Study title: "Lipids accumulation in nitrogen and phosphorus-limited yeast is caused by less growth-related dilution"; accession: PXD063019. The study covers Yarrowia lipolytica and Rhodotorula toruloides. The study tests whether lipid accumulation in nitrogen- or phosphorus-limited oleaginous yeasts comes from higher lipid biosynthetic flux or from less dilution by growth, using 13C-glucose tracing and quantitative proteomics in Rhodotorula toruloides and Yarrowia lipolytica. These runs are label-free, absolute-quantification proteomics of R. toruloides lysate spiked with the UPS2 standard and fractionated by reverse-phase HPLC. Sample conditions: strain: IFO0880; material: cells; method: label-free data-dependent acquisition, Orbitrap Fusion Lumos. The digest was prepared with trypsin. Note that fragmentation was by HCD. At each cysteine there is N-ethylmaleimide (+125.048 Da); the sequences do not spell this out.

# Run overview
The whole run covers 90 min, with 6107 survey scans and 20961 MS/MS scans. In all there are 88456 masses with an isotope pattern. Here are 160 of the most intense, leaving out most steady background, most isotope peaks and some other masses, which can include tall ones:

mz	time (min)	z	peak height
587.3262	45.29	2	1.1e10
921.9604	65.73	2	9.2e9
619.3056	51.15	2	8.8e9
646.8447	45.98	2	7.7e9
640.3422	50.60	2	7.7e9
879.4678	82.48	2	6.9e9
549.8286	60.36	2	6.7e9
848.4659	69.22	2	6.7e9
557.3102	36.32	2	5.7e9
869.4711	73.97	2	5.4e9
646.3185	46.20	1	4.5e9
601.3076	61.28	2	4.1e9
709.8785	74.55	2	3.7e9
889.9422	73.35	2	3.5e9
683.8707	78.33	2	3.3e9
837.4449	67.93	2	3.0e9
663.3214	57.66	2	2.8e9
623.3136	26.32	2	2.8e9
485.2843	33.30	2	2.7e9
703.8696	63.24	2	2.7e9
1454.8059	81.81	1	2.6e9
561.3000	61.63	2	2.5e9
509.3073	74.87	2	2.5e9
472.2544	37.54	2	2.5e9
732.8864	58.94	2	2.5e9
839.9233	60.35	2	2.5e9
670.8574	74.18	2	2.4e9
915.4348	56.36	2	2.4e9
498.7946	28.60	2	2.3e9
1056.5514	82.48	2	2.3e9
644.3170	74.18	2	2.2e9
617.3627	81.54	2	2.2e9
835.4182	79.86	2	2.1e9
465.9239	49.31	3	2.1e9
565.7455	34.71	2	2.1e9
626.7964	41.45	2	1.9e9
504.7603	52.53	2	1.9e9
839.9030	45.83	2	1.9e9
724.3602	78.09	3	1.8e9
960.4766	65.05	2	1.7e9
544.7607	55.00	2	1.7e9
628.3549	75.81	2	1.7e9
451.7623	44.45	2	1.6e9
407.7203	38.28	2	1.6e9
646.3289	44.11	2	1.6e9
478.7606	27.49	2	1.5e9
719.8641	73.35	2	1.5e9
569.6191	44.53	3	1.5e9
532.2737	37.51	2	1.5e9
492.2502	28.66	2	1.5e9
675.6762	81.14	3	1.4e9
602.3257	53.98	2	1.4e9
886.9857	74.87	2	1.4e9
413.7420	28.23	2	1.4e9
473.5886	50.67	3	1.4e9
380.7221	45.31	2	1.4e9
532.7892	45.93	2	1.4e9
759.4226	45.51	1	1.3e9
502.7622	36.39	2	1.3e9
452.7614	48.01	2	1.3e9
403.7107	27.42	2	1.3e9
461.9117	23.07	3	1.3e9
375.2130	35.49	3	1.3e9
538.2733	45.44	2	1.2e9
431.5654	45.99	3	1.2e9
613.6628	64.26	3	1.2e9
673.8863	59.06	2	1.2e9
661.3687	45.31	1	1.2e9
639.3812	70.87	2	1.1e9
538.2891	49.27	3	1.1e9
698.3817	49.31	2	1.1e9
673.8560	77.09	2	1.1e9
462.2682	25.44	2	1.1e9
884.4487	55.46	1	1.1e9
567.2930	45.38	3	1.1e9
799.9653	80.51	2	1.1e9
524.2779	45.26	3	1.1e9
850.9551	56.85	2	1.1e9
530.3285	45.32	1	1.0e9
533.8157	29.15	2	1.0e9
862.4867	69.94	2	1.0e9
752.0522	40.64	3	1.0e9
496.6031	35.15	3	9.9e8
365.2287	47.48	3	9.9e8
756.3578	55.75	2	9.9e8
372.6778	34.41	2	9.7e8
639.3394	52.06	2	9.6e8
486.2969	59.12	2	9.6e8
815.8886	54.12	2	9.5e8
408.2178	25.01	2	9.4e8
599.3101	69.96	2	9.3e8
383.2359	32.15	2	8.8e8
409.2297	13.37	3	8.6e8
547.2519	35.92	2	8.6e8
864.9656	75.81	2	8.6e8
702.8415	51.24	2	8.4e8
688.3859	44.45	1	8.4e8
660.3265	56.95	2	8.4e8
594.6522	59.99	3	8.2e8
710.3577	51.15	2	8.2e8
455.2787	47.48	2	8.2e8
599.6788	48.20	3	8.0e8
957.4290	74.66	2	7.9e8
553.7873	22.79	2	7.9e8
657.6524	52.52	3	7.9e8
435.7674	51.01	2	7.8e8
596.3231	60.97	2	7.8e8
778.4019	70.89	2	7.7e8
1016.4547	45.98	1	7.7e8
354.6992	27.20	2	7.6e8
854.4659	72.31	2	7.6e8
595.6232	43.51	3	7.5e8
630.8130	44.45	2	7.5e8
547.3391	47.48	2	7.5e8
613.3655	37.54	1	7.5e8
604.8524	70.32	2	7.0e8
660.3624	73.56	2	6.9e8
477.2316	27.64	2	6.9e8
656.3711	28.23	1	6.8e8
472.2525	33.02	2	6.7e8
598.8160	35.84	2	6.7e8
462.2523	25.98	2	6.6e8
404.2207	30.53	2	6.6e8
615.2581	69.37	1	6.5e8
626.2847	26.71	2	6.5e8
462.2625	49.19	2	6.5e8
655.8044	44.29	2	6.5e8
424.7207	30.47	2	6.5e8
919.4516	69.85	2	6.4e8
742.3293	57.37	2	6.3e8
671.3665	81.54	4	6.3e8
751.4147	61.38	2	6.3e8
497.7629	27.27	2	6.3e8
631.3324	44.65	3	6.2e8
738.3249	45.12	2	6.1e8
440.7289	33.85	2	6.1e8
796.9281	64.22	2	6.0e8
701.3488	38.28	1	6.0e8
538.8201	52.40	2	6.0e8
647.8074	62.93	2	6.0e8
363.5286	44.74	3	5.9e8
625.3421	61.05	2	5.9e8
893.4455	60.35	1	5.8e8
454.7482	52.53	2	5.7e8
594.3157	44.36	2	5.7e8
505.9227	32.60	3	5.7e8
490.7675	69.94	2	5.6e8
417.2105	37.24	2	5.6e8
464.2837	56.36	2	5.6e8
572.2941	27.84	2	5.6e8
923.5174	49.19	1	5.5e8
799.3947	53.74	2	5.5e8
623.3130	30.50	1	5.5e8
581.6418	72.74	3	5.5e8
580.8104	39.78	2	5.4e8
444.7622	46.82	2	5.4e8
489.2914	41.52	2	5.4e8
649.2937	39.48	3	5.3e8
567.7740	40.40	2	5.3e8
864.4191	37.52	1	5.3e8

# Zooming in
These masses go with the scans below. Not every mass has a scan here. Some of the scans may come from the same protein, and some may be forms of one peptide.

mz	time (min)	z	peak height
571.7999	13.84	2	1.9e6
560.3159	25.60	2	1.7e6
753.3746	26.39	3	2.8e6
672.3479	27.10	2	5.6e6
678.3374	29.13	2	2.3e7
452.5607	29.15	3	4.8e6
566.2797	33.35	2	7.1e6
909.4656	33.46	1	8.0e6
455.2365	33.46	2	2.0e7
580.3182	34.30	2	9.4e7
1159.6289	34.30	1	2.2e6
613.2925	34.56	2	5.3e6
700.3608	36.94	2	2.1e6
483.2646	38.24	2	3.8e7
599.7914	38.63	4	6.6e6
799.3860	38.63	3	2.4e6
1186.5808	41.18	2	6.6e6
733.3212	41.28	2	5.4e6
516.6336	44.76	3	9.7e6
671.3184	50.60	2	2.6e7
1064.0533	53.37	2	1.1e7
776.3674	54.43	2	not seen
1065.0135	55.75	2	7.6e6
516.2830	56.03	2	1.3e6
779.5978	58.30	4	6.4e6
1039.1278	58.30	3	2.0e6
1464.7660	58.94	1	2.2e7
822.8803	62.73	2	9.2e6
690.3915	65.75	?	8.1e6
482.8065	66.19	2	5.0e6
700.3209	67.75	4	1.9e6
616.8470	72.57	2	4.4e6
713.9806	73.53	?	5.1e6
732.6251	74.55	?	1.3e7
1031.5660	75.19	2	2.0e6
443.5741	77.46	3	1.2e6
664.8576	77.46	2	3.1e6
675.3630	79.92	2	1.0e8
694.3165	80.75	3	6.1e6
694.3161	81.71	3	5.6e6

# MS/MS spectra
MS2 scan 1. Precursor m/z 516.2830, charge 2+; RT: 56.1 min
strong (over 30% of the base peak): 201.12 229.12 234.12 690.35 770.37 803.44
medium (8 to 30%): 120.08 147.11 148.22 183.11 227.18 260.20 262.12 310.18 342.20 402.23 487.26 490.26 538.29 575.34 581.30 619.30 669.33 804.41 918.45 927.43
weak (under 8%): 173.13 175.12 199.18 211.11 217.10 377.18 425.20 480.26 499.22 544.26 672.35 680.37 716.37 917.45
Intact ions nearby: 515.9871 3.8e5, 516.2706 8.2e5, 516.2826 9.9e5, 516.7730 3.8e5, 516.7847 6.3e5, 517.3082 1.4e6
Peptide call: EVIDSLDLK
Match probability: 0.85
Source protein: RNA cytidine acetyltransferase (FGENESH: predicted gene_15.219, A0A0K3CQU4)
Peak assignments:
147.11,y1
260.20,y2
575.34,y5
803.44,y7
402.23,y7^2
229.12,b2
342.20,b3
544.26,b5
672.35,y6-H2O
211.11,b2-H2O
201.12,a2

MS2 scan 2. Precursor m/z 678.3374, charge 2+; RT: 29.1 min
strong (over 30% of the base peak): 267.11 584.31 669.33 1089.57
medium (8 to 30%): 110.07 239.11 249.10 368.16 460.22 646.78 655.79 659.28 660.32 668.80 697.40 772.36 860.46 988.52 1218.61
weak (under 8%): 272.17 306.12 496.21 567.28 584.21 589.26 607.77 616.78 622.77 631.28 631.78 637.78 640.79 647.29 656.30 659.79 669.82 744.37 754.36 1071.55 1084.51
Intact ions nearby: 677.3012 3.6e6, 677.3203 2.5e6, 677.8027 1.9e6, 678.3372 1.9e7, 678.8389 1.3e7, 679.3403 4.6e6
Peptide call: HETQYIPTNPR
Match probability: 0.99
Source protein: Syntaxin 1B/2/3 (Rt10032_c02g0951, A0A511KC08)
Peak assignments:
272.17,y2
584.31,y5
697.40,y6
860.46,y7
988.52,y8
1089.57,y9
1218.61,y10
267.11,b2
368.16,b3
496.21,b4
659.28,b5
772.36,b6
1084.51,b9
567.28,y5-NH3
1071.55,y9-H2O
249.10,b2-H2O
239.11,a2
631.28,a5
744.37,a6
669.33,precursor-H2O^2
669.82,precursor-NH3^2
110.07,immonium H

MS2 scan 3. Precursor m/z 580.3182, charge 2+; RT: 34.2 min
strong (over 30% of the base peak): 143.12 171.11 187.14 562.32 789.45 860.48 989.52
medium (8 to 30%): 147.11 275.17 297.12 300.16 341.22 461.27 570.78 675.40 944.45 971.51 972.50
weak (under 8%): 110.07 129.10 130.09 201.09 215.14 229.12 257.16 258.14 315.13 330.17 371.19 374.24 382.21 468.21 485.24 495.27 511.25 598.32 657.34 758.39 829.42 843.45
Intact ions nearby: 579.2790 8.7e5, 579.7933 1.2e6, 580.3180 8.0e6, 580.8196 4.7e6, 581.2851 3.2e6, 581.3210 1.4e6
Peptide call: AVEANLTSVQK
Match probability: 0.99
Source protein: Proteophosphoglycan ppg4 (AAT19DRAFT_12117, A0A2T0AFB4)
Peak assignments:
147.11,y1
275.17,y2
374.24,y3
461.27,y4
562.32,y5
675.40,y6
789.45,y7
860.48,y8
989.52,y9
495.27,y9^2
171.11,b2
300.16,b3
371.19,b4
485.24,b5
598.32,b6
129.10,y1-H2O
130.09,y1-NH3
257.16,y2-H2O
258.14,y2-NH3
971.51,y9-H2O
972.50,y9-NH3
468.21,b5-NH3
143.12,a2
201.09,internal-EA
229.12,internal-VE
297.12,internal-EAN-H2O
315.13,internal-EAN
Looks chimeric with: TLDATGQMPPK, 2+, precursor 579.79. Ions: b2 215.14, b3 330.17, y3 341.22, y6 657.34, y7 758.39, y8 829.42, y9 944.45

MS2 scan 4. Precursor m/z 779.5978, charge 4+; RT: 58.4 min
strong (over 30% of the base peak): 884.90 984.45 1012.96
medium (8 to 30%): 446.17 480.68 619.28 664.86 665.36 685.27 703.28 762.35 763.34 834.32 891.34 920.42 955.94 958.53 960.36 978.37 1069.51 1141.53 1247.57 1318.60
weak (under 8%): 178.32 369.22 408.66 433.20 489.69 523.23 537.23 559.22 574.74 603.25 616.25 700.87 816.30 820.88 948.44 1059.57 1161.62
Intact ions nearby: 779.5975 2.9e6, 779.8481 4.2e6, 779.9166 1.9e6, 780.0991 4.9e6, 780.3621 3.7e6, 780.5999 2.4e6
Peptide call: HGGGSYGSMGSLGGAAGAGQHAPMASEIWGNDK
Match probability: 0.99
Source protein: chitin synthase (FGENESH: predicted gene_1.126, A0A0K3C723)
Peak assignments:
433.20,y4
619.28,y5
948.44,y8
1247.57,y11
1318.60,y12
820.88,y15^2
884.90,y17^2
920.42,y18^2
955.94,y19^2
984.45,y20^2
1012.96,y21^2
1069.51,y22^2
1141.53,y24^2
559.22,b6
616.25,b7
703.28,b8
834.32,b9
891.34,b10
446.17,b10^2
978.37,b11
489.69,b11^2
574.74,b13^2
603.25,b14^2
685.27,b8-H2O
816.30,b9-H2O
408.66,b9-H2O^2
960.36,b11-H2O
480.68,b11-H2O^2
537.23,b12-H2O^2

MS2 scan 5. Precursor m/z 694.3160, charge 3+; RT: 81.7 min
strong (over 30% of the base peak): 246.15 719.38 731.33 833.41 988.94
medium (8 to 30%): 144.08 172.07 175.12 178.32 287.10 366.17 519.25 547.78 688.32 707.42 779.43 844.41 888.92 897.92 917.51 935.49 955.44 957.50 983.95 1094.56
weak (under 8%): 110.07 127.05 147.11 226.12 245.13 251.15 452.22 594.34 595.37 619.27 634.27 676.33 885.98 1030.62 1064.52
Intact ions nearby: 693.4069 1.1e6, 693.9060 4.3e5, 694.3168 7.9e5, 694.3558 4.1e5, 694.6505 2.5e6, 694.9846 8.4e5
Peptide call: NGDECPFVHLLPDGTDAR
Match probability: 0.99
Source protein: BY PROTMAP: gi|647399240|emb|CDR43805.1| RHTO0S08e06018g1_1 [Rhodosporidium toruloides] (FGENESH: predicted gene_5.502, A0A0K3CIN7)
Peak assignments:
175.12,y1
246.15,y2
519.25,y5
634.27,y6
731.33,y7
366.17,y7^2
844.41,y8
957.50,y9
1094.56,y10
547.78,y10^2
719.38,y13^2
833.41,y14^2
897.92,y15^2
955.44,y16^2
983.95,y17^2
172.07,b2
287.10,b3
619.27,b10^2
888.92,y15-H2O^2
144.08,a2
688.32,precursor-H2O^3
245.13,internal-PF
251.15,internal-HL
594.34,internal-PFVHL
707.42,internal-PFVHLL
110.07,immonium H

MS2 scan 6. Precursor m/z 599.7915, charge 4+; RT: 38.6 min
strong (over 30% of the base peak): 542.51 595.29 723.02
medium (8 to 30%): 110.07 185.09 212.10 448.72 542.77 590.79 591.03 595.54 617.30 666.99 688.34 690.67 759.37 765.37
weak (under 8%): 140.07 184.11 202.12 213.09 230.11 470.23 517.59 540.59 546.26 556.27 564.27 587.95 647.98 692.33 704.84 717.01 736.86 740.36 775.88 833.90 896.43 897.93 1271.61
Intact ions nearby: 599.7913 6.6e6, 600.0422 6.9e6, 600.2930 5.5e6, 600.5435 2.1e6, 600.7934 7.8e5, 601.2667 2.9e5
Peptide call: QTPAGFGAHGGSLYGVHAAAGGGGGGGK
Match probability: 0.90
Source protein: chitin synthase (FGENESH: predicted gene_1.126, A0A0K3C723)
Peak assignments:
546.26,y8
617.30,y9
688.34,y10
759.37,y11
896.43,y12
448.72,y12^2
736.86,y18^2
765.37,y19^2
833.90,y20^2
556.27,y20^3
897.93,y22^2
647.98,y23^3
666.99,y24^3
690.67,y25^3
723.02,y26^3
542.51,y26^4
230.11,b2
212.10,b2-H2O
213.09,b2-NH3
692.33,b15-H2O^2
202.12,a2
595.29,precursor-H2O^4
595.54,precursor-NH3^4
110.07,immonium H
542.77,y26^4 M+1

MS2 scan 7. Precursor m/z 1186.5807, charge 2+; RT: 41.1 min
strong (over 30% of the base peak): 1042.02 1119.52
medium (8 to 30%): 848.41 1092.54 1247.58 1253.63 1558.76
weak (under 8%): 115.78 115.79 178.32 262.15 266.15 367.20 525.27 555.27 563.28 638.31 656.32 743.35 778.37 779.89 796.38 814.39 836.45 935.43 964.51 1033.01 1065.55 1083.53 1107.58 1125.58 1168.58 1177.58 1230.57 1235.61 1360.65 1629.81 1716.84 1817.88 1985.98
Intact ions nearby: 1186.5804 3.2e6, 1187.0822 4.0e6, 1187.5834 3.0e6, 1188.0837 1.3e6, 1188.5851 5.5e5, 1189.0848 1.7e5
Peptide call: STTPPATSAPTIQPSSPSTTAESR
Match probability: 0.99
Source protein: Putative phospholipid binding protein (FGENESH: predicted gene_8.412, A0A0K3CNE2)
Peak assignments:
262.15,y2
563.28,y5
848.41,y8
1119.52,y11
1247.58,y12
1558.76,y15
779.89,y15^2
1629.81,y16
1716.84,y17
1817.88,y18
1985.98,y20
1042.02,y21^2
1092.54,y22^2
555.27,b6
656.32,b7
743.35,b8
814.39,b9
1125.58,b12
1253.63,b13
1230.57,y12-NH3
1033.01,y21-H2O^2
1083.53,y22-H2O^2
638.31,b7-H2O
796.38,b9-H2O
1177.58,precursor-H2O^2
266.15,internal-PPA
367.20,internal-TPPA
525.27,internal-PPATSA

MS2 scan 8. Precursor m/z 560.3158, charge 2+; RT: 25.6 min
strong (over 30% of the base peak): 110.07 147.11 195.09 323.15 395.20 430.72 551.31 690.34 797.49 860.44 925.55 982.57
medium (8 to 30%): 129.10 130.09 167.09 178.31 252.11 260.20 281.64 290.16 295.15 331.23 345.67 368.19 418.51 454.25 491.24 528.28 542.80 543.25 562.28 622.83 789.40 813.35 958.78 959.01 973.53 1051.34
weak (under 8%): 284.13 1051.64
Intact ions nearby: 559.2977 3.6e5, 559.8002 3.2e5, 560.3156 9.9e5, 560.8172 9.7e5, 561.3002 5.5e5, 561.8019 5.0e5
Peptide call: HGGAPAAQVAIK
Match probability: 0.99
Source protein: BY PROTMAP: gi|647399240|emb|CDR43805.1| RHTO0S08e06018g1_1 [Rhodosporidium toruloides] (FGENESH: predicted gene_5.502, A0A0K3CIN7)
Peak assignments:
147.11,y1
260.20,y2
331.23,y3
797.49,y8
925.55,y10
982.57,y11
195.09,b2
252.11,b3
323.15,b4
491.24,b6
562.28,b7
281.64,b7^2
690.34,b8
345.67,b8^2
789.40,b9
395.20,b9^2
860.44,b10
430.72,b10^2
973.53,b11
129.10,y1-H2O
130.09,y1-NH3
167.09,a2
295.15,a4
551.31,precursor-H2O^2
368.19,internal-PAAQ
110.07,immonium H

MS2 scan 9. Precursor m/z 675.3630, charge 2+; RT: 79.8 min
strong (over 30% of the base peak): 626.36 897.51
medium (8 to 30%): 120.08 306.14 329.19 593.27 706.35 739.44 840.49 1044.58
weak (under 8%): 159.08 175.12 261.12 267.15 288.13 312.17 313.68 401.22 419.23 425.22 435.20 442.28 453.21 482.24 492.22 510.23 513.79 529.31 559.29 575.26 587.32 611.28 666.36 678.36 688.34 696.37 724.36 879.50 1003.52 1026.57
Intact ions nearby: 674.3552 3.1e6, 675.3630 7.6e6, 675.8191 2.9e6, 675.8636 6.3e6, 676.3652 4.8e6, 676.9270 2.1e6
Peptide call: TGFFGTLPSLPGR
Match probability: 0.99
Source protein: Putative phospholipid binding protein (FGENESH: predicted gene_8.412, A0A0K3CNE2)
Peak assignments:
175.12,y1
329.19,y3
442.28,y4
529.31,y5
626.36,y6
313.68,y6^2
739.44,y7
840.49,y8
897.51,y9
1044.58,y10
159.08,b2
306.14,b3
453.21,b4
510.23,b5
611.28,b6
724.36,b7
312.17,y3-NH3
879.50,y9-H2O
1026.57,y10-H2O
513.79,y10-H2O^2
587.32,y11-H2O^2
288.13,b3-H2O
435.20,b4-H2O
492.22,b5-H2O
593.27,b6-H2O
706.35,b7-H2O
1003.52,b10-H2O
425.22,a4
482.24,a5
696.37,a7
666.36,precursor-H2O^2
419.23,internal-FGTL
120.08,immonium F

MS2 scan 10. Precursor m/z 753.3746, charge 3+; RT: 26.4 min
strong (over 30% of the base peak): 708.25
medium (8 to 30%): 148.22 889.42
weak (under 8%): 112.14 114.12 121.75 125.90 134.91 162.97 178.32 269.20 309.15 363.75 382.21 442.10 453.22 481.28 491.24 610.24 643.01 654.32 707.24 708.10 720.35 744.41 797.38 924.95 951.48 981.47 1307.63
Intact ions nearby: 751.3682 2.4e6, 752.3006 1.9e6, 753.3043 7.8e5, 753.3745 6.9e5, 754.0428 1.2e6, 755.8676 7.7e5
Peptide call: no peptide assigned

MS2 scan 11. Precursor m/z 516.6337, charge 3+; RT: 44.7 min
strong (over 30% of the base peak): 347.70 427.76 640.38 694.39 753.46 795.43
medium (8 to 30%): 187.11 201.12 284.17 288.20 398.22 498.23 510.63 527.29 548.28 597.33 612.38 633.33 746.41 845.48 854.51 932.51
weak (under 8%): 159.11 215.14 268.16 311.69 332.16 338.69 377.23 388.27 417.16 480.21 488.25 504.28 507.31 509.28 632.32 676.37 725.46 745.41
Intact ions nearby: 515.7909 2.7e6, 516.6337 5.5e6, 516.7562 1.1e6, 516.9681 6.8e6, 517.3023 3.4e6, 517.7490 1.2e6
Peptide call: unidentified

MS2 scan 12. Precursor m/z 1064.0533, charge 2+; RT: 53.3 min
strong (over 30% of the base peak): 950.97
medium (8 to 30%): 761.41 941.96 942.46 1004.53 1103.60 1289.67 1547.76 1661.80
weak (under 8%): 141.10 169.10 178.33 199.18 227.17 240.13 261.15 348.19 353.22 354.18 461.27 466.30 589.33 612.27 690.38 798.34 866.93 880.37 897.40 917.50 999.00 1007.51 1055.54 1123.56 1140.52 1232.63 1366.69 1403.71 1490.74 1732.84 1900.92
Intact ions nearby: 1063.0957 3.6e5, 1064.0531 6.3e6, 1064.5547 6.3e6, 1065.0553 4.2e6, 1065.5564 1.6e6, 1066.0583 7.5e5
Peptide call: ILPAANGSNGEVSGVATQLSNK
Match probability: 0.99
Source protein: RNA cytidine acetyltransferase (FGENESH: predicted gene_15.219, A0A0K3CQU4)
Peak assignments:
261.15,y2
348.19,y3
461.27,y4
589.33,y5
690.38,y6
761.41,y7
917.50,y9
1004.53,y10
1103.60,y11
1232.63,y12
1289.67,y13
1403.71,y14
1490.74,y15
1547.76,y16
1661.80,y17
1732.84,y18
866.93,y18^2
1900.92,y20
950.97,y20^2
1007.51,y21^2
227.17,b2
466.30,b5
1123.56,b12
1366.69,b15
941.96,y20-H2O^2
942.46,y20-NH3^2
999.00,y21-NH3^2
199.18,a2
1055.54,precursor-NH3^2
141.10,internal-PA-CO
169.10,internal-PA
240.13,internal-PAA
353.22,internal-LPAA
354.18,internal-PAAN

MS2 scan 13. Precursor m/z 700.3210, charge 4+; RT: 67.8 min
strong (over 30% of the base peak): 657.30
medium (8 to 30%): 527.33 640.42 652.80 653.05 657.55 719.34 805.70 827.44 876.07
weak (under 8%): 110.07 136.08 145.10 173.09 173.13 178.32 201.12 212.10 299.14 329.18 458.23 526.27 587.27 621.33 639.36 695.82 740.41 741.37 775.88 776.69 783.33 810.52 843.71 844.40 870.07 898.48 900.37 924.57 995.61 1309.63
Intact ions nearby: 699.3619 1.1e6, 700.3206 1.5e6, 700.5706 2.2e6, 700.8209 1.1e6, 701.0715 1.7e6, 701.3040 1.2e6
Peptide call: ATPNSSDSFGFHLSN[+0.9840]SSYASTLDHVR
Match probability: 0.80
Source protein: RHTO0S04e11980g1_1 (RHTO0S_04e11980g, A0A061AX06), if the peptide is right
Peak assignments:
526.27,y4
639.36,y5
740.41,y6
827.44,y7
898.48,y8
719.34,y13^2
775.88,y14^2
844.40,y15^2
776.69,y21^3
805.70,y22^3
843.71,y23^3
876.07,y24^3
657.30,y24^4
173.09,b2
145.10,a2
695.82,precursor-H2O^4
299.14,internal-PNS
110.07,immonium H
136.08,immonium Y
657.55,y24^4 M+1

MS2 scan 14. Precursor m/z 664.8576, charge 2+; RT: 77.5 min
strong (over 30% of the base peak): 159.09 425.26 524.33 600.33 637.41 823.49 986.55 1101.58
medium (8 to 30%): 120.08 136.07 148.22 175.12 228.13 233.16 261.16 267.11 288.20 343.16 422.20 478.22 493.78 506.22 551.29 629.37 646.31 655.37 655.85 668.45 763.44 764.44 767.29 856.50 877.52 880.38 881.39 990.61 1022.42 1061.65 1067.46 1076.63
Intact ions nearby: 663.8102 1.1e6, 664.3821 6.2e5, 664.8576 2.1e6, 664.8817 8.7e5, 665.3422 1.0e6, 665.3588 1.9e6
Peptide call: GGLDYWLVHLR
Match probability: 0.99
Source protein: Bifunctional lycopene cyclase/phytoene synthase (AAT19DRAFT_8589, A0A2T0AHN0)
Peak assignments:
175.12,y1
288.20,y2
425.26,y3
524.33,y4
637.41,y5
823.49,y6
986.55,y7
493.78,y7^2
1101.58,y8
551.29,y8^2
228.13,b3
343.16,b4
506.22,b5
478.22,a5
655.85,precursor-H2O^2
136.07,immonium Y
159.09,immonium W

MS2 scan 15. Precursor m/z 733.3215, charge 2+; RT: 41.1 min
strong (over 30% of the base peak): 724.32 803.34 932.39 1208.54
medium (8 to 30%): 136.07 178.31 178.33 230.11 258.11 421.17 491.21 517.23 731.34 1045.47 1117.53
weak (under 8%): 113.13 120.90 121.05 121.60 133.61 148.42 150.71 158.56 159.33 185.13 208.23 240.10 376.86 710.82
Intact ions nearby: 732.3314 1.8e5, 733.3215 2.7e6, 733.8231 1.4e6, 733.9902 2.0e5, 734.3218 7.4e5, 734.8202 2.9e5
Peptide call: QEYLEAGSNACR
Match probability: 0.90
Source protein: Actin-like protein ARP6 (FGENESH: predicted gene_10.339, A0A0K3CR07)
Peak assignments:
803.34,y7
932.39,y8
1045.47,y9
1208.54,y10
258.11,b2
421.17,b3
240.10,b2-H2O
517.23,b4-NH3
230.11,a2
724.32,precursor-H2O^2
136.07,immonium Y

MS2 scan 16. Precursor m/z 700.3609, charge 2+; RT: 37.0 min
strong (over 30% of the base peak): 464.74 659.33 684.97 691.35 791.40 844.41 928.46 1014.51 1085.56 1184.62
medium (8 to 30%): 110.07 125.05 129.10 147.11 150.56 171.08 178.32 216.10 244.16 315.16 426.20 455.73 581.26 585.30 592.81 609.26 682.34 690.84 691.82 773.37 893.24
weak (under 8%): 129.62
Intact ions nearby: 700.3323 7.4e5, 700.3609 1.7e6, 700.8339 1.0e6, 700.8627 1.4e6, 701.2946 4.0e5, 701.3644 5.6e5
Peptide call: QSVAGLANPTDAQK
Match probability: 0.99
Source protein: RNA cytidine acetyltransferase (FGENESH: predicted gene_15.219, A0A0K3CQU4)
Peak assignments:
147.11,y1
659.33,y6
773.37,y7
844.41,y8
1014.51,y10
1085.56,y11
1184.62,y12
592.81,y12^2
216.10,b2
315.16,b3
129.10,y1-H2O
426.20,b5-NH3
691.35,precursor-H2O^2

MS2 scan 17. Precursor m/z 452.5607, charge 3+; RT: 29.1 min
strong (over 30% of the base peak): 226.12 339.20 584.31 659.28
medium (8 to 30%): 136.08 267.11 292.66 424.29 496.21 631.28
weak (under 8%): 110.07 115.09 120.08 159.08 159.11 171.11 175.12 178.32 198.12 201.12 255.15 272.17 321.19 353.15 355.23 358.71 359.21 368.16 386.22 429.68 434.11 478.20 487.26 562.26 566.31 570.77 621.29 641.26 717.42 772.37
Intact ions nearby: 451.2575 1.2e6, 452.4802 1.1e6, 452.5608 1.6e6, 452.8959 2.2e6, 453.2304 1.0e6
The same neutral mass as scan 2, in a different charge state and at about the same time. The peaks in common include that scan's b2, b3, b4, b5, b6, y2 and y5.
Peptide call: HETQYIPTNPR
Match probability: 0.99
Source protein: Syntaxin 1B/2/3 (Rt10032_c02g0951, A0A511KC08)
Peak assignments:
175.12,y1
272.17,y2
386.22,y3
487.26,y4
584.31,y5
292.66,y5^2
267.11,b2
368.16,b3
496.21,b4
659.28,b5
772.37,b6
255.15,y2-NH3
566.31,y5-H2O
478.20,b4-H2O
641.26,b5-H2O
631.28,a5
110.07,immonium H
136.08,immonium Y

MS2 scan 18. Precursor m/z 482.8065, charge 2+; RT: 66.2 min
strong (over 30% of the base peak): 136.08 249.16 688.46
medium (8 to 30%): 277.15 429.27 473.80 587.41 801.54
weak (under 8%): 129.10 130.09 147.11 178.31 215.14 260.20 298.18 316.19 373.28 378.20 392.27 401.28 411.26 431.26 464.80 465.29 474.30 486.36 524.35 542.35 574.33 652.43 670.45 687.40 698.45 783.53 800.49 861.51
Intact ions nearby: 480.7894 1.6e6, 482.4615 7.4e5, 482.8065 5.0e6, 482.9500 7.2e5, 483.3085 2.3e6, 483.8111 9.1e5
Peptide call: YLTTLILK
Match probability: 0.95
Source protein: chitin synthase (FGENESH: predicted gene_1.126, A0A0K3C723)
Peak assignments:
147.11,y1
260.20,y2
373.28,y3
486.36,y4
587.41,y5
688.46,y6
801.54,y7
401.28,y7^2
277.15,b2
378.20,b3
129.10,y1-H2O
130.09,y1-NH3
670.45,y6-H2O
783.53,y7-H2O
392.27,y7-H2O^2
687.40,b6-H2O
800.49,b7-H2O
249.16,a2
473.80,precursor-H2O^2
474.30,precursor-NH3^2
215.14,internal-LT
298.18,internal-LTT-H2O
316.19,internal-LTT
429.27,internal-LTTL
136.08,immonium Y

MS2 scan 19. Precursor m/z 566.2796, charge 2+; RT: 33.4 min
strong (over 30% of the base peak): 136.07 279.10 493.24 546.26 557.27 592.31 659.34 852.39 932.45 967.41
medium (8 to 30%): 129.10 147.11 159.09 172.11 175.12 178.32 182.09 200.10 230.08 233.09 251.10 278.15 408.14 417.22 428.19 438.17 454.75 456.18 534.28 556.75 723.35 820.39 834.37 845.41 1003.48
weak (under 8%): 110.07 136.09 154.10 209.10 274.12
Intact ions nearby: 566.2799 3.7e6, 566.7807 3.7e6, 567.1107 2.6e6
Peptide call: QASWIEQNR
Match probability: 0.99
Source protein: Uncharacterized protein (AAT19DRAFT_10994, A0A2S9ZYL4)
Peak assignments:
175.12,y1
417.22,y3
546.26,y4
659.34,y5
845.41,y6
932.45,y7
1003.48,y8
200.10,b2
493.24,y8-H2O^2
182.09,b2-H2O
456.18,b4-NH3
172.11,a2
557.27,precursor-H2O^2
274.12,internal-SW
159.09,immonium W

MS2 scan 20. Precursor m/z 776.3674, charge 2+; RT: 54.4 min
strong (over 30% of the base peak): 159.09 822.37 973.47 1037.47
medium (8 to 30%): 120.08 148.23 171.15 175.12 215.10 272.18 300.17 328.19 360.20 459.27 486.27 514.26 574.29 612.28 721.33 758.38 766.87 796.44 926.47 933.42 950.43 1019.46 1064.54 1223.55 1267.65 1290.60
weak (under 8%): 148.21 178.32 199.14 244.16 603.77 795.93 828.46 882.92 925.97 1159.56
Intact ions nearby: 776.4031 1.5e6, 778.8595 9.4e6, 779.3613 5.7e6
Peptide call: VDLWSQTM[+15.9949]DVNAR isolated at M+1
Match probability: 0.99
Source protein: RHTO0S11e01596g1_1 (RHTO0S_11e01596g, A0A061BCD7)
Peak assignments:
175.12,y1
360.20,y3
459.27,y4
574.29,y5
721.33,y6
822.37,y7
950.43,y8
1037.47,y9
1223.55,y10
612.28,y10^2
215.10,b2
328.19,b3
514.26,b4
758.38,y7-CH4SO
973.47,y9-CH4SO
1019.46,y9-H2O
603.77,y10-NH3^2
486.27,a4
272.18,internal-LW-CO
300.17,internal-LW
159.09,immonium W

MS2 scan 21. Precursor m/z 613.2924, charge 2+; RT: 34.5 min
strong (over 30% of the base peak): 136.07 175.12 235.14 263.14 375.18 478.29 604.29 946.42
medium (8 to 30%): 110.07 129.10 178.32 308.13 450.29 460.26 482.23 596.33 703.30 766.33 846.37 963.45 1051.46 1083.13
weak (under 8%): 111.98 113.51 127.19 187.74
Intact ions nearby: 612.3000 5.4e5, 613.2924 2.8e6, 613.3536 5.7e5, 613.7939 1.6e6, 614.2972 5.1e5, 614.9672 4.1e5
Peptide call: unknown

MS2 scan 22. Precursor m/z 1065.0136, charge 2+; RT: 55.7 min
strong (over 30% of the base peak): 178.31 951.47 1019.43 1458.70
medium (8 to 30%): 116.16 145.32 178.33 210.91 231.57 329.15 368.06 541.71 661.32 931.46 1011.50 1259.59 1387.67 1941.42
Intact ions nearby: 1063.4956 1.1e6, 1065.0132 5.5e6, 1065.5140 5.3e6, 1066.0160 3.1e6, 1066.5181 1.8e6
Peptide call: ESAAALQAQEQAAQAEAQWK
Match probability: 0.90
Source protein: SH3 domain-containing protein (AAT19DRAFT_8926, A0A2T0AIM1)
Peak assignments:
661.32,y5
931.46,y8
1259.59,y11
1387.67,y12
1458.70,y13
329.15,internal-AQE

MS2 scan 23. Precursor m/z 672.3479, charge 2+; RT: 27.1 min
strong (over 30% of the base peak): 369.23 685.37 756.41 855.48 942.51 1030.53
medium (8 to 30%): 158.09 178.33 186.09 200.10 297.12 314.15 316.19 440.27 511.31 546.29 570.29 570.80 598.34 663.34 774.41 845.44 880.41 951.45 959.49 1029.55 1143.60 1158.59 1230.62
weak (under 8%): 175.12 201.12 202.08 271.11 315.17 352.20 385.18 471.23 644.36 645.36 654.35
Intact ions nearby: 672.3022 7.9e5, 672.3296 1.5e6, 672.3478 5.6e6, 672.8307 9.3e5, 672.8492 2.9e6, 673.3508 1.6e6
Peptide call: LSNSSVASSAAPPR
Match probability: 0.99
Source protein: RHTO0S20e01112g1_1 (RHTO0S_20e01112g, A0A061BNW8)
Peak assignments:
175.12,y1
369.23,y3
440.27,y4
511.31,y5
598.34,y6
685.37,y7
756.41,y8
855.48,y9
942.51,y10
1029.55,y11
1143.60,y12
1230.62,y13
201.12,b2
315.17,b3
158.09,y1-NH3
352.20,y3-NH3
385.18,b4-NH3
471.23,b5-H2O
570.29,b6-H2O
663.34,precursor-H2O^2
202.08,internal-SN

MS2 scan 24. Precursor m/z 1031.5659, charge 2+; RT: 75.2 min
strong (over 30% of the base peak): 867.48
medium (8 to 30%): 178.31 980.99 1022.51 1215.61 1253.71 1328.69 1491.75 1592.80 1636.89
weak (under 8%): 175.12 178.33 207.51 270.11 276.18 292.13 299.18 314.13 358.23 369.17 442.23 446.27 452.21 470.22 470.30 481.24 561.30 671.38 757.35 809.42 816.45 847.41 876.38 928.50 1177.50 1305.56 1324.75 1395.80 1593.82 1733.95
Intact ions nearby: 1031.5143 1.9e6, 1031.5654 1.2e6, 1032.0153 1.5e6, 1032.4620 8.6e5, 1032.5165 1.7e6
Peptide call: AGSLPPGSAAPQLVAAIN[+0.9840]GLTR
Match probability: 0.90
Source protein: BY PROTMAP: gi|647399240|emb|CDR43805.1| RHTO0S08e06018g1_1 [Rhodosporidium toruloides] (FGENESH: predicted gene_5.502, A0A0K3CIN7)
Peak assignments:
175.12,y1
446.27,y4
561.30,y5
816.45,y8
1253.71,y12
1324.75,y13
1395.80,y14
1636.89,y17
1733.95,y18
867.48,y18^2
809.42,b10
481.24,internal-PPGSAA

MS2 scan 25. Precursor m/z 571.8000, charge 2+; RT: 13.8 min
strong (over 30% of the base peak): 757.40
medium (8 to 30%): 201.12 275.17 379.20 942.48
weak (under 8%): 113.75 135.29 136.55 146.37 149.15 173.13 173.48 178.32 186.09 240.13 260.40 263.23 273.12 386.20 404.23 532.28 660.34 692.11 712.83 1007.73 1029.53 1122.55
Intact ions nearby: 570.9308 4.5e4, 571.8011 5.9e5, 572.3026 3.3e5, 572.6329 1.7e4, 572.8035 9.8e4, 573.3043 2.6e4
Peptide call: LSGQPQQGTAR
Match probability: 0.98
Source protein: Proteophosphoglycan ppg4 (AAT19DRAFT_12117, A0A2T0AFB4)
Peak assignments:
404.23,y4
532.28,y5
660.34,y6
757.40,y7
379.20,y7^2
942.48,y9
201.12,b2
386.20,b4
240.13,b3-H2O
173.13,a2
186.09,internal-GQ
273.12,internal-SGQ

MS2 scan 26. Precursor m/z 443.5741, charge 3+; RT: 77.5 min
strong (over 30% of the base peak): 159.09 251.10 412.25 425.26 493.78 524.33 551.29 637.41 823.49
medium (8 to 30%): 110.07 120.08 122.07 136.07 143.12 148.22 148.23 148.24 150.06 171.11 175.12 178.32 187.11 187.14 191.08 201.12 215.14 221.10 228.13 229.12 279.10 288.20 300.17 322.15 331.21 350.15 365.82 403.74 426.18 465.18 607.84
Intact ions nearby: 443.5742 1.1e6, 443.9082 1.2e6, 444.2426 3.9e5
The same neutral mass as scan 14, in a different charge state and at about the same time. The peaks in common include scan 14's y1, y2, y3, y4, y5, y6, y7^2 and y8^2.
Peptide call: GGLDYWLVHLR
Match probability: 0.99
Source protein: Bifunctional lycopene cyclase/phytoene synthase (AAT19DRAFT_8589, A0A2T0AHN0)
Peak assignments:
175.12,y1
288.20,y2
425.26,y3
524.33,y4
637.41,y5
823.49,y6
412.25,y6^2
493.78,y7^2
551.29,y8^2
607.84,y9^2
228.13,b3
403.74,y6-NH3^2
143.12,internal-GL-CO
171.11,internal-GL
201.12,internal-LD-CO
229.12,internal-LD
251.10,internal-DY-CO
279.10,internal-DY
300.17,internal-WL
322.15,internal-YW-CO
350.15,internal-YW
465.18,internal-DYW
110.07,immonium H
136.07,immonium Y
159.09,immonium W

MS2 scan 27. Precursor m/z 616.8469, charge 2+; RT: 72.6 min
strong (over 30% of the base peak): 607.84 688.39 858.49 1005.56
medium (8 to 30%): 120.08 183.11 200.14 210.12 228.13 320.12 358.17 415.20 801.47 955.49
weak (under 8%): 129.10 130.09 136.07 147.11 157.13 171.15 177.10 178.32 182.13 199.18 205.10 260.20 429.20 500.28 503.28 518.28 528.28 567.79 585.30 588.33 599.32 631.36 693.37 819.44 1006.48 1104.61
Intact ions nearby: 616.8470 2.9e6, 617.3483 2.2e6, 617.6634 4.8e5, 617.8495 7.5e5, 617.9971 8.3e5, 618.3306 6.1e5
Peptide call: QVFGLGLEEIK
Match probability: 0.99
Source protein: RecQ-mediated genome instability protein 1 (FGENESH: predicted gene_3.48, A0A0K3CEW2)
Peak assignments:
147.11,y1
260.20,y2
518.28,y4
631.36,y5
688.39,y6
801.47,y7
858.49,y8
1005.56,y9
503.28,y9^2
1104.61,y10
228.13,b2
129.10,y1-H2O
130.09,y1-NH3
210.12,b2-H2O
358.17,b3-NH3
415.20,b4-NH3
528.28,b5-NH3
585.30,b6-NH3
955.49,b9-H2O
200.14,a2
607.84,precursor-H2O^2
177.10,internal-FG-CO
205.10,internal-FG
429.20,internal-GLEE
120.08,immonium F

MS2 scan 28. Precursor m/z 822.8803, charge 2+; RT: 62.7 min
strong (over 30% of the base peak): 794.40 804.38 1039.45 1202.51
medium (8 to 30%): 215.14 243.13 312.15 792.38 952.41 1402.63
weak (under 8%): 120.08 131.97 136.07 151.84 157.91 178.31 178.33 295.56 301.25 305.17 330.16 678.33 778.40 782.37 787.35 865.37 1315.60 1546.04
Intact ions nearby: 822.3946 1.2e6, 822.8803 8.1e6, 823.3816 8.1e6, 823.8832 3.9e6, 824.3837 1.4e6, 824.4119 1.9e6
Peptide call: LESLYSSCEYVAR
Match probability: 0.99
Source protein: BY PROTMAP: gi|647395945|emb|CDR37871.1| RHTO0S03e00496g1_1 [Rhodosporidium toruloides] (FGENESH: predicted gene_8.51, A0A0K3CIN2)
Peak assignments:
865.37,y6
952.41,y7
1039.45,y8
1202.51,y9
1315.60,y10
1402.63,y11
243.13,b2
330.16,b3
312.15,b3-H2O
215.14,a2
136.07,immonium Y

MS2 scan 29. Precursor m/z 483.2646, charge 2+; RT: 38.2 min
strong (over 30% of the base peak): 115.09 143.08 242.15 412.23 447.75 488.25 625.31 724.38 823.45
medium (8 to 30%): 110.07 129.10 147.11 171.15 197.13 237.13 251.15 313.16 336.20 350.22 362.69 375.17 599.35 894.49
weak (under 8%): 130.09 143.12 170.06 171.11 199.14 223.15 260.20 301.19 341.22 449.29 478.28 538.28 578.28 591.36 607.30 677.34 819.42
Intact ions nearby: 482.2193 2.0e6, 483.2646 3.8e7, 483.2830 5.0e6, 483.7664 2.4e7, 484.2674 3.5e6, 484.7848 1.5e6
Peptide call: AAVVHLCK
Match probability: 0.99
Source protein: Syntaxin 1B/2/3 (Rt10032_c02g0951, A0A511KC08)
Peak assignments:
147.11,y1
375.17,y2
488.25,y3
625.31,y4
313.16,y4^2
724.38,y5
362.69,y5^2
823.45,y6
412.23,y6^2
894.49,y7
447.75,y7^2
143.08,b2
242.15,b3
341.22,b4
478.28,b5
591.36,b6
819.42,b7
129.10,y1-H2O
130.09,y1-NH3
607.30,y4-H2O
115.09,a2
143.12,internal-AV-CO
171.11,internal-AV
171.15,internal-VV-CO
199.14,internal-VV
223.15,internal-HL-CO
237.13,internal-VH
251.15,internal-HL
336.20,internal-VVH
350.22,internal-VHL
449.29,internal-VVHL
578.28,internal-VHLC
110.07,immonium H

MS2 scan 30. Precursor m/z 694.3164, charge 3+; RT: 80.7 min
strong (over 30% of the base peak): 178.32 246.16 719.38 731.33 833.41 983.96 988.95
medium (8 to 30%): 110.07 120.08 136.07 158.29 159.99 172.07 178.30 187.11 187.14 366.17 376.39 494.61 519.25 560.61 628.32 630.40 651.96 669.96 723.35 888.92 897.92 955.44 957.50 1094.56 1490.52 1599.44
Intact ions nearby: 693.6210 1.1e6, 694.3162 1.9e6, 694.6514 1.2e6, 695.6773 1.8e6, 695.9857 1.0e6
Same precursor as scan 5. The peaks in common include scan 5's y7^2, y9, y10, y13^2, y14^2, y15^2, y16^2 and y17^2.
Peptide call: NGDECPFVHLLPDGTDAR
Match probability: 0.99
Source protein: BY PROTMAP: gi|647399240|emb|CDR43805.1| RHTO0S08e06018g1_1 [Rhodosporidium toruloides] (FGENESH: predicted gene_5.502, A0A0K3CIN7)
Peak assignments:
246.16,y2
519.25,y5
731.33,y7
366.17,y7^2
957.50,y9
1094.56,y10
719.38,y13^2
833.41,y14^2
897.92,y15^2
955.44,y16^2
983.96,y17^2
172.07,b2
888.92,y15-H2O^2
110.07,immonium H
120.08,immonium F

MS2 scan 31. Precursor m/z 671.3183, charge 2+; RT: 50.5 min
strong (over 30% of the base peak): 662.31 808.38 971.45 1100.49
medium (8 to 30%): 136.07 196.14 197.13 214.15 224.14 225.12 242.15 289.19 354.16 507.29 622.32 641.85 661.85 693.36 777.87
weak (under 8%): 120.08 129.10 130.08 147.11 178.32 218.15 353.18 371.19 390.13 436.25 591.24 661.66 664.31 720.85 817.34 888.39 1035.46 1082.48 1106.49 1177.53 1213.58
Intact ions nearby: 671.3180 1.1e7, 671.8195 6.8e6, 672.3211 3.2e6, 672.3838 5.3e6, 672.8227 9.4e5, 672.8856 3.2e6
Peptide call: QLEYDADAFAAK
Match probability: 0.99
Source protein: Ste24 endopeptidase (FGENESH: predicted gene_9.482, A0A0K3CLG8)
Peak assignments:
147.11,y1
218.15,y2
289.19,y3
436.25,y4
507.29,y5
622.32,y6
693.36,y7
808.38,y8
971.45,y9
1100.49,y10
1213.58,y11
242.15,b2
371.19,b3
129.10,y1-H2O
130.08,y1-NH3
1082.48,y10-H2O
224.14,b2-H2O
225.12,b2-NH3
353.18,b3-H2O
354.16,b3-NH3
817.34,b7-H2O
1106.49,b10-H2O
214.15,a2
662.31,precursor-H2O^2
120.08,immonium F
136.07,immonium Y

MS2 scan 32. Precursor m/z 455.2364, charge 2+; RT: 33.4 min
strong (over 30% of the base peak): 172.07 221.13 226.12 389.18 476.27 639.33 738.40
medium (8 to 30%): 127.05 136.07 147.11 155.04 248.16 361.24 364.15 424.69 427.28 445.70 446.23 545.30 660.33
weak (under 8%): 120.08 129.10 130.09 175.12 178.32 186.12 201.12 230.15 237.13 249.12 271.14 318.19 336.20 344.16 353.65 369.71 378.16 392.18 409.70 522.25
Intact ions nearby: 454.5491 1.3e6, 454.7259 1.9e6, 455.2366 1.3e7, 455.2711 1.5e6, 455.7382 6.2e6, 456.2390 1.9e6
Peptide call: GNVYDITK
Match probability: 0.99
Source protein: chitin synthase (FGENESH: predicted gene_1.126, A0A0K3C723)
Peak assignments:
147.11,y1
248.16,y2
361.24,y3
476.27,y4
639.33,y5
738.40,y6
369.71,y6^2
172.07,b2
271.14,b3
129.10,y1-H2O
130.09,y1-NH3
230.15,y2-H2O
155.04,b2-NH3
446.23,precursor-H2O^2
378.16,internal-VYD
392.18,internal-YDI
136.07,immonium Y

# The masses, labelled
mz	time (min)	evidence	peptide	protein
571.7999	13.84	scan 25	LSGQPQQGTAR	Proteophosphoglycan ppg4 (A0A2T0AFB4)
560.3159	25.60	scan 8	HGGAPAAQVAIK	BY PROTMAP: gi|647399240|emb|CDR43805.1| RHTO0S08e06018g1_1 [Rhodosporidium toruloides] (A0A0K3CIN7)
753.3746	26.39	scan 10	no label	-
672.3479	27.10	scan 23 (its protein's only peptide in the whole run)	LSNSSVASSAAPPR	RHTO0S20e01112g1_1 (A0A061BNW8) (rests on one peptide)
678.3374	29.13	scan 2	HETQYIPTNPR	Syntaxin 1B/2/3 (A0A511KC08)
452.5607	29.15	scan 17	HETQYIPTNPR	Syntaxin 1B/2/3 (A0A511KC08)
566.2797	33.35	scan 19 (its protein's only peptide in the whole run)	QASWIEQNR	Uncharacterized protein (A0A2S9ZYL4) (rests on one peptide)
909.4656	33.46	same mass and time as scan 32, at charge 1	GNVYDITK	chitin synthase (A0A0K3C723)
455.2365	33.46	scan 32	GNVYDITK	chitin synthase (A0A0K3C723)
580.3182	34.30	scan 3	AVEANLTSVQK	Proteophosphoglycan ppg4 (A0A2T0AFB4)
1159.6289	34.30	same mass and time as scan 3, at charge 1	AVEANLTSVQK	Proteophosphoglycan ppg4 (A0A2T0AFB4)
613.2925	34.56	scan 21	no label	-
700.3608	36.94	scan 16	QSVAGLANPTDAQK	RNA cytidine acetyltransferase (A0A0K3CQU4)
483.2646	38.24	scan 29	AAVVHLCK	Syntaxin 1B/2/3 (A0A511KC08)
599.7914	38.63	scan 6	QTPAGFGAHGGSLYGVHAAAGGGGGGGK	chitin synthase (A0A0K3C723)
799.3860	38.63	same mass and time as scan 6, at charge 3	QTPAGFGAHGGSLYGVHAAAGGGGGGGK	chitin synthase (A0A0K3C723)
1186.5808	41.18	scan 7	STTPPATSAPTIQPSSPSTTAESR	Putative phospholipid binding protein (A0A0K3CNE2)
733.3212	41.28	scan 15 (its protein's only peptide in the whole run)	QEYLEAGSNACR	Actin-like protein ARP6 (A0A0K3CR07) (rests on one peptide)
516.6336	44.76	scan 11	no label	-
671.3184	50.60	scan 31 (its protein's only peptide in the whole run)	QLEYDADAFAAK	Ste24 endopeptidase (A0A0K3CLG8) (rests on one peptide)
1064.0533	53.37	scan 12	ILPAANGSNGEVSGVATQLSNK	RNA cytidine acetyltransferase (A0A0K3CQU4)
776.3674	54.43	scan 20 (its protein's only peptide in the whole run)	VDLWSQTM[+15.9949]DVNAR isolated at M+1	RHTO0S11e01596g1_1 (A0A061BCD7) (rests on one peptide)
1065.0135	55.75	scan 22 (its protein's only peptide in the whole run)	ESAAALQAQEQAAQAEAQWK	SH3 domain-containing protein (A0A2T0AIM1) (rests on one peptide)
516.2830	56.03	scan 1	EVIDSLDLK	RNA cytidine acetyltransferase (A0A0K3CQU4)
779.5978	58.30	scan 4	HGGGSYGSMGSLGGAAGAGQHAPMASEIWGNDK	chitin synthase (A0A0K3C723)
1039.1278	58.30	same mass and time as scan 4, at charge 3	HGGGSYGSMGSLGGAAGAGQHAPMASEIWGNDK	chitin synthase (A0A0K3C723)
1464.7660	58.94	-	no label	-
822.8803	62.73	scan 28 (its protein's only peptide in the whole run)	LESLYSSCEYVAR	BY PROTMAP: gi|647395945|emb|CDR37871.1| RHTO0S03e00496g1_1 [Rhodosporidium toruloides] (A0A0K3CIN2) (rests on one peptide)
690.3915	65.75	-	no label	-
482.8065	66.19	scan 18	YLTTLILK	chitin synthase (A0A0K3C723)
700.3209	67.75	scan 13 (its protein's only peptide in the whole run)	ATPNSSDSFGFHLSN[+0.9840]SSYASTLDHVR (uncertain)	RHTO0S04e11980g1_1 (A0A061AX06), if the peptide is right (rests on one peptide)
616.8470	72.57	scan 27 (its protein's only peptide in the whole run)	QVFGLGLEEIK	RecQ-mediated genome instability protein 1 (A0A0K3CEW2) (rests on one peptide)
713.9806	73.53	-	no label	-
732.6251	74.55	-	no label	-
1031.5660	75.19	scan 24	AGSLPPGSAAPQLVAAIN[+0.9840]GLTR	BY PROTMAP: gi|647399240|emb|CDR43805.1| RHTO0S08e06018g1_1 [Rhodosporidium toruloides] (A0A0K3CIN7)
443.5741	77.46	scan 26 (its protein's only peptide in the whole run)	GGLDYWLVHLR	Bifunctional lycopene cyclase/phytoene synthase (A0A2T0AHN0) (rests on one peptide)
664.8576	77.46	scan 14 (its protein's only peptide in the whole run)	GGLDYWLVHLR	Bifunctional lycopene cyclase/phytoene synthase (A0A2T0AHN0) (rests on one peptide)
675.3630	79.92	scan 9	TGFFGTLPSLPGR	Putative phospholipid binding protein (A0A0K3CNE2)
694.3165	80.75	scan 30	NGDECPFVHLLPDGTDAR	BY PROTMAP: gi|647399240|emb|CDR43805.1| RHTO0S08e06018g1_1 [Rhodosporidium toruloides] (A0A0K3CIN7)
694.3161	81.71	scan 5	NGDECPFVHLLPDGTDAR	BY PROTMAP: gi|647399240|emb|CDR43805.1| RHTO0S08e06018g1_1 [Rhodosporidium toruloides] (A0A0K3CIN7)

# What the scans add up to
- Scans 1, 12 and 16: 3 peptides of RNA cytidine acetyltransferase (FGENESH: predicted gene_15.219, A0A0K3CQU4). These scans cover residues 55-68, 979-1000 and 1024-1032 of its 1103 residues.
- Scans 2, 17 and 29: 2 peptides of Syntaxin 1B/2/3 (Rt10032_c02g0951, A0A511KC08). These scans cover residues 182-192 and 828-835 of its 913 residues.
- Scans 3 and 25: 2 peptides of Proteophosphoglycan ppg4 (AAT19DRAFT_12117, A0A2T0AFB4). These scans cover residues 323-333 and 716-726 of its 1439 residues.
- Scans 4, 6, 18 and 32: 4 peptides of chitin synthase (FGENESH: predicted gene_1.126, A0A0K3C723). These scans cover residues 948-1008, 1127-1134 and 1660-1667 of its 2063 residues.
- Scans 5, 8, 24 and 30: 3 peptides of BY PROTMAP: gi|647399240|emb|CDR43805.1| RHTO0S08e06018g1_1 [Rhodosporidium toruloides] (FGENESH: predicted gene_5.502, A0A0K3CIN7). These scans cover residues 449-466, 618-639 and 855-866 of its 867 residues.
- Scans 7 and 9: 2 peptides of Putative phospholipid binding protein (FGENESH: predicted gene_8.412, A0A0K3CNE2). These scans cover residues 536-559 and 869-881 of its 1354 residues.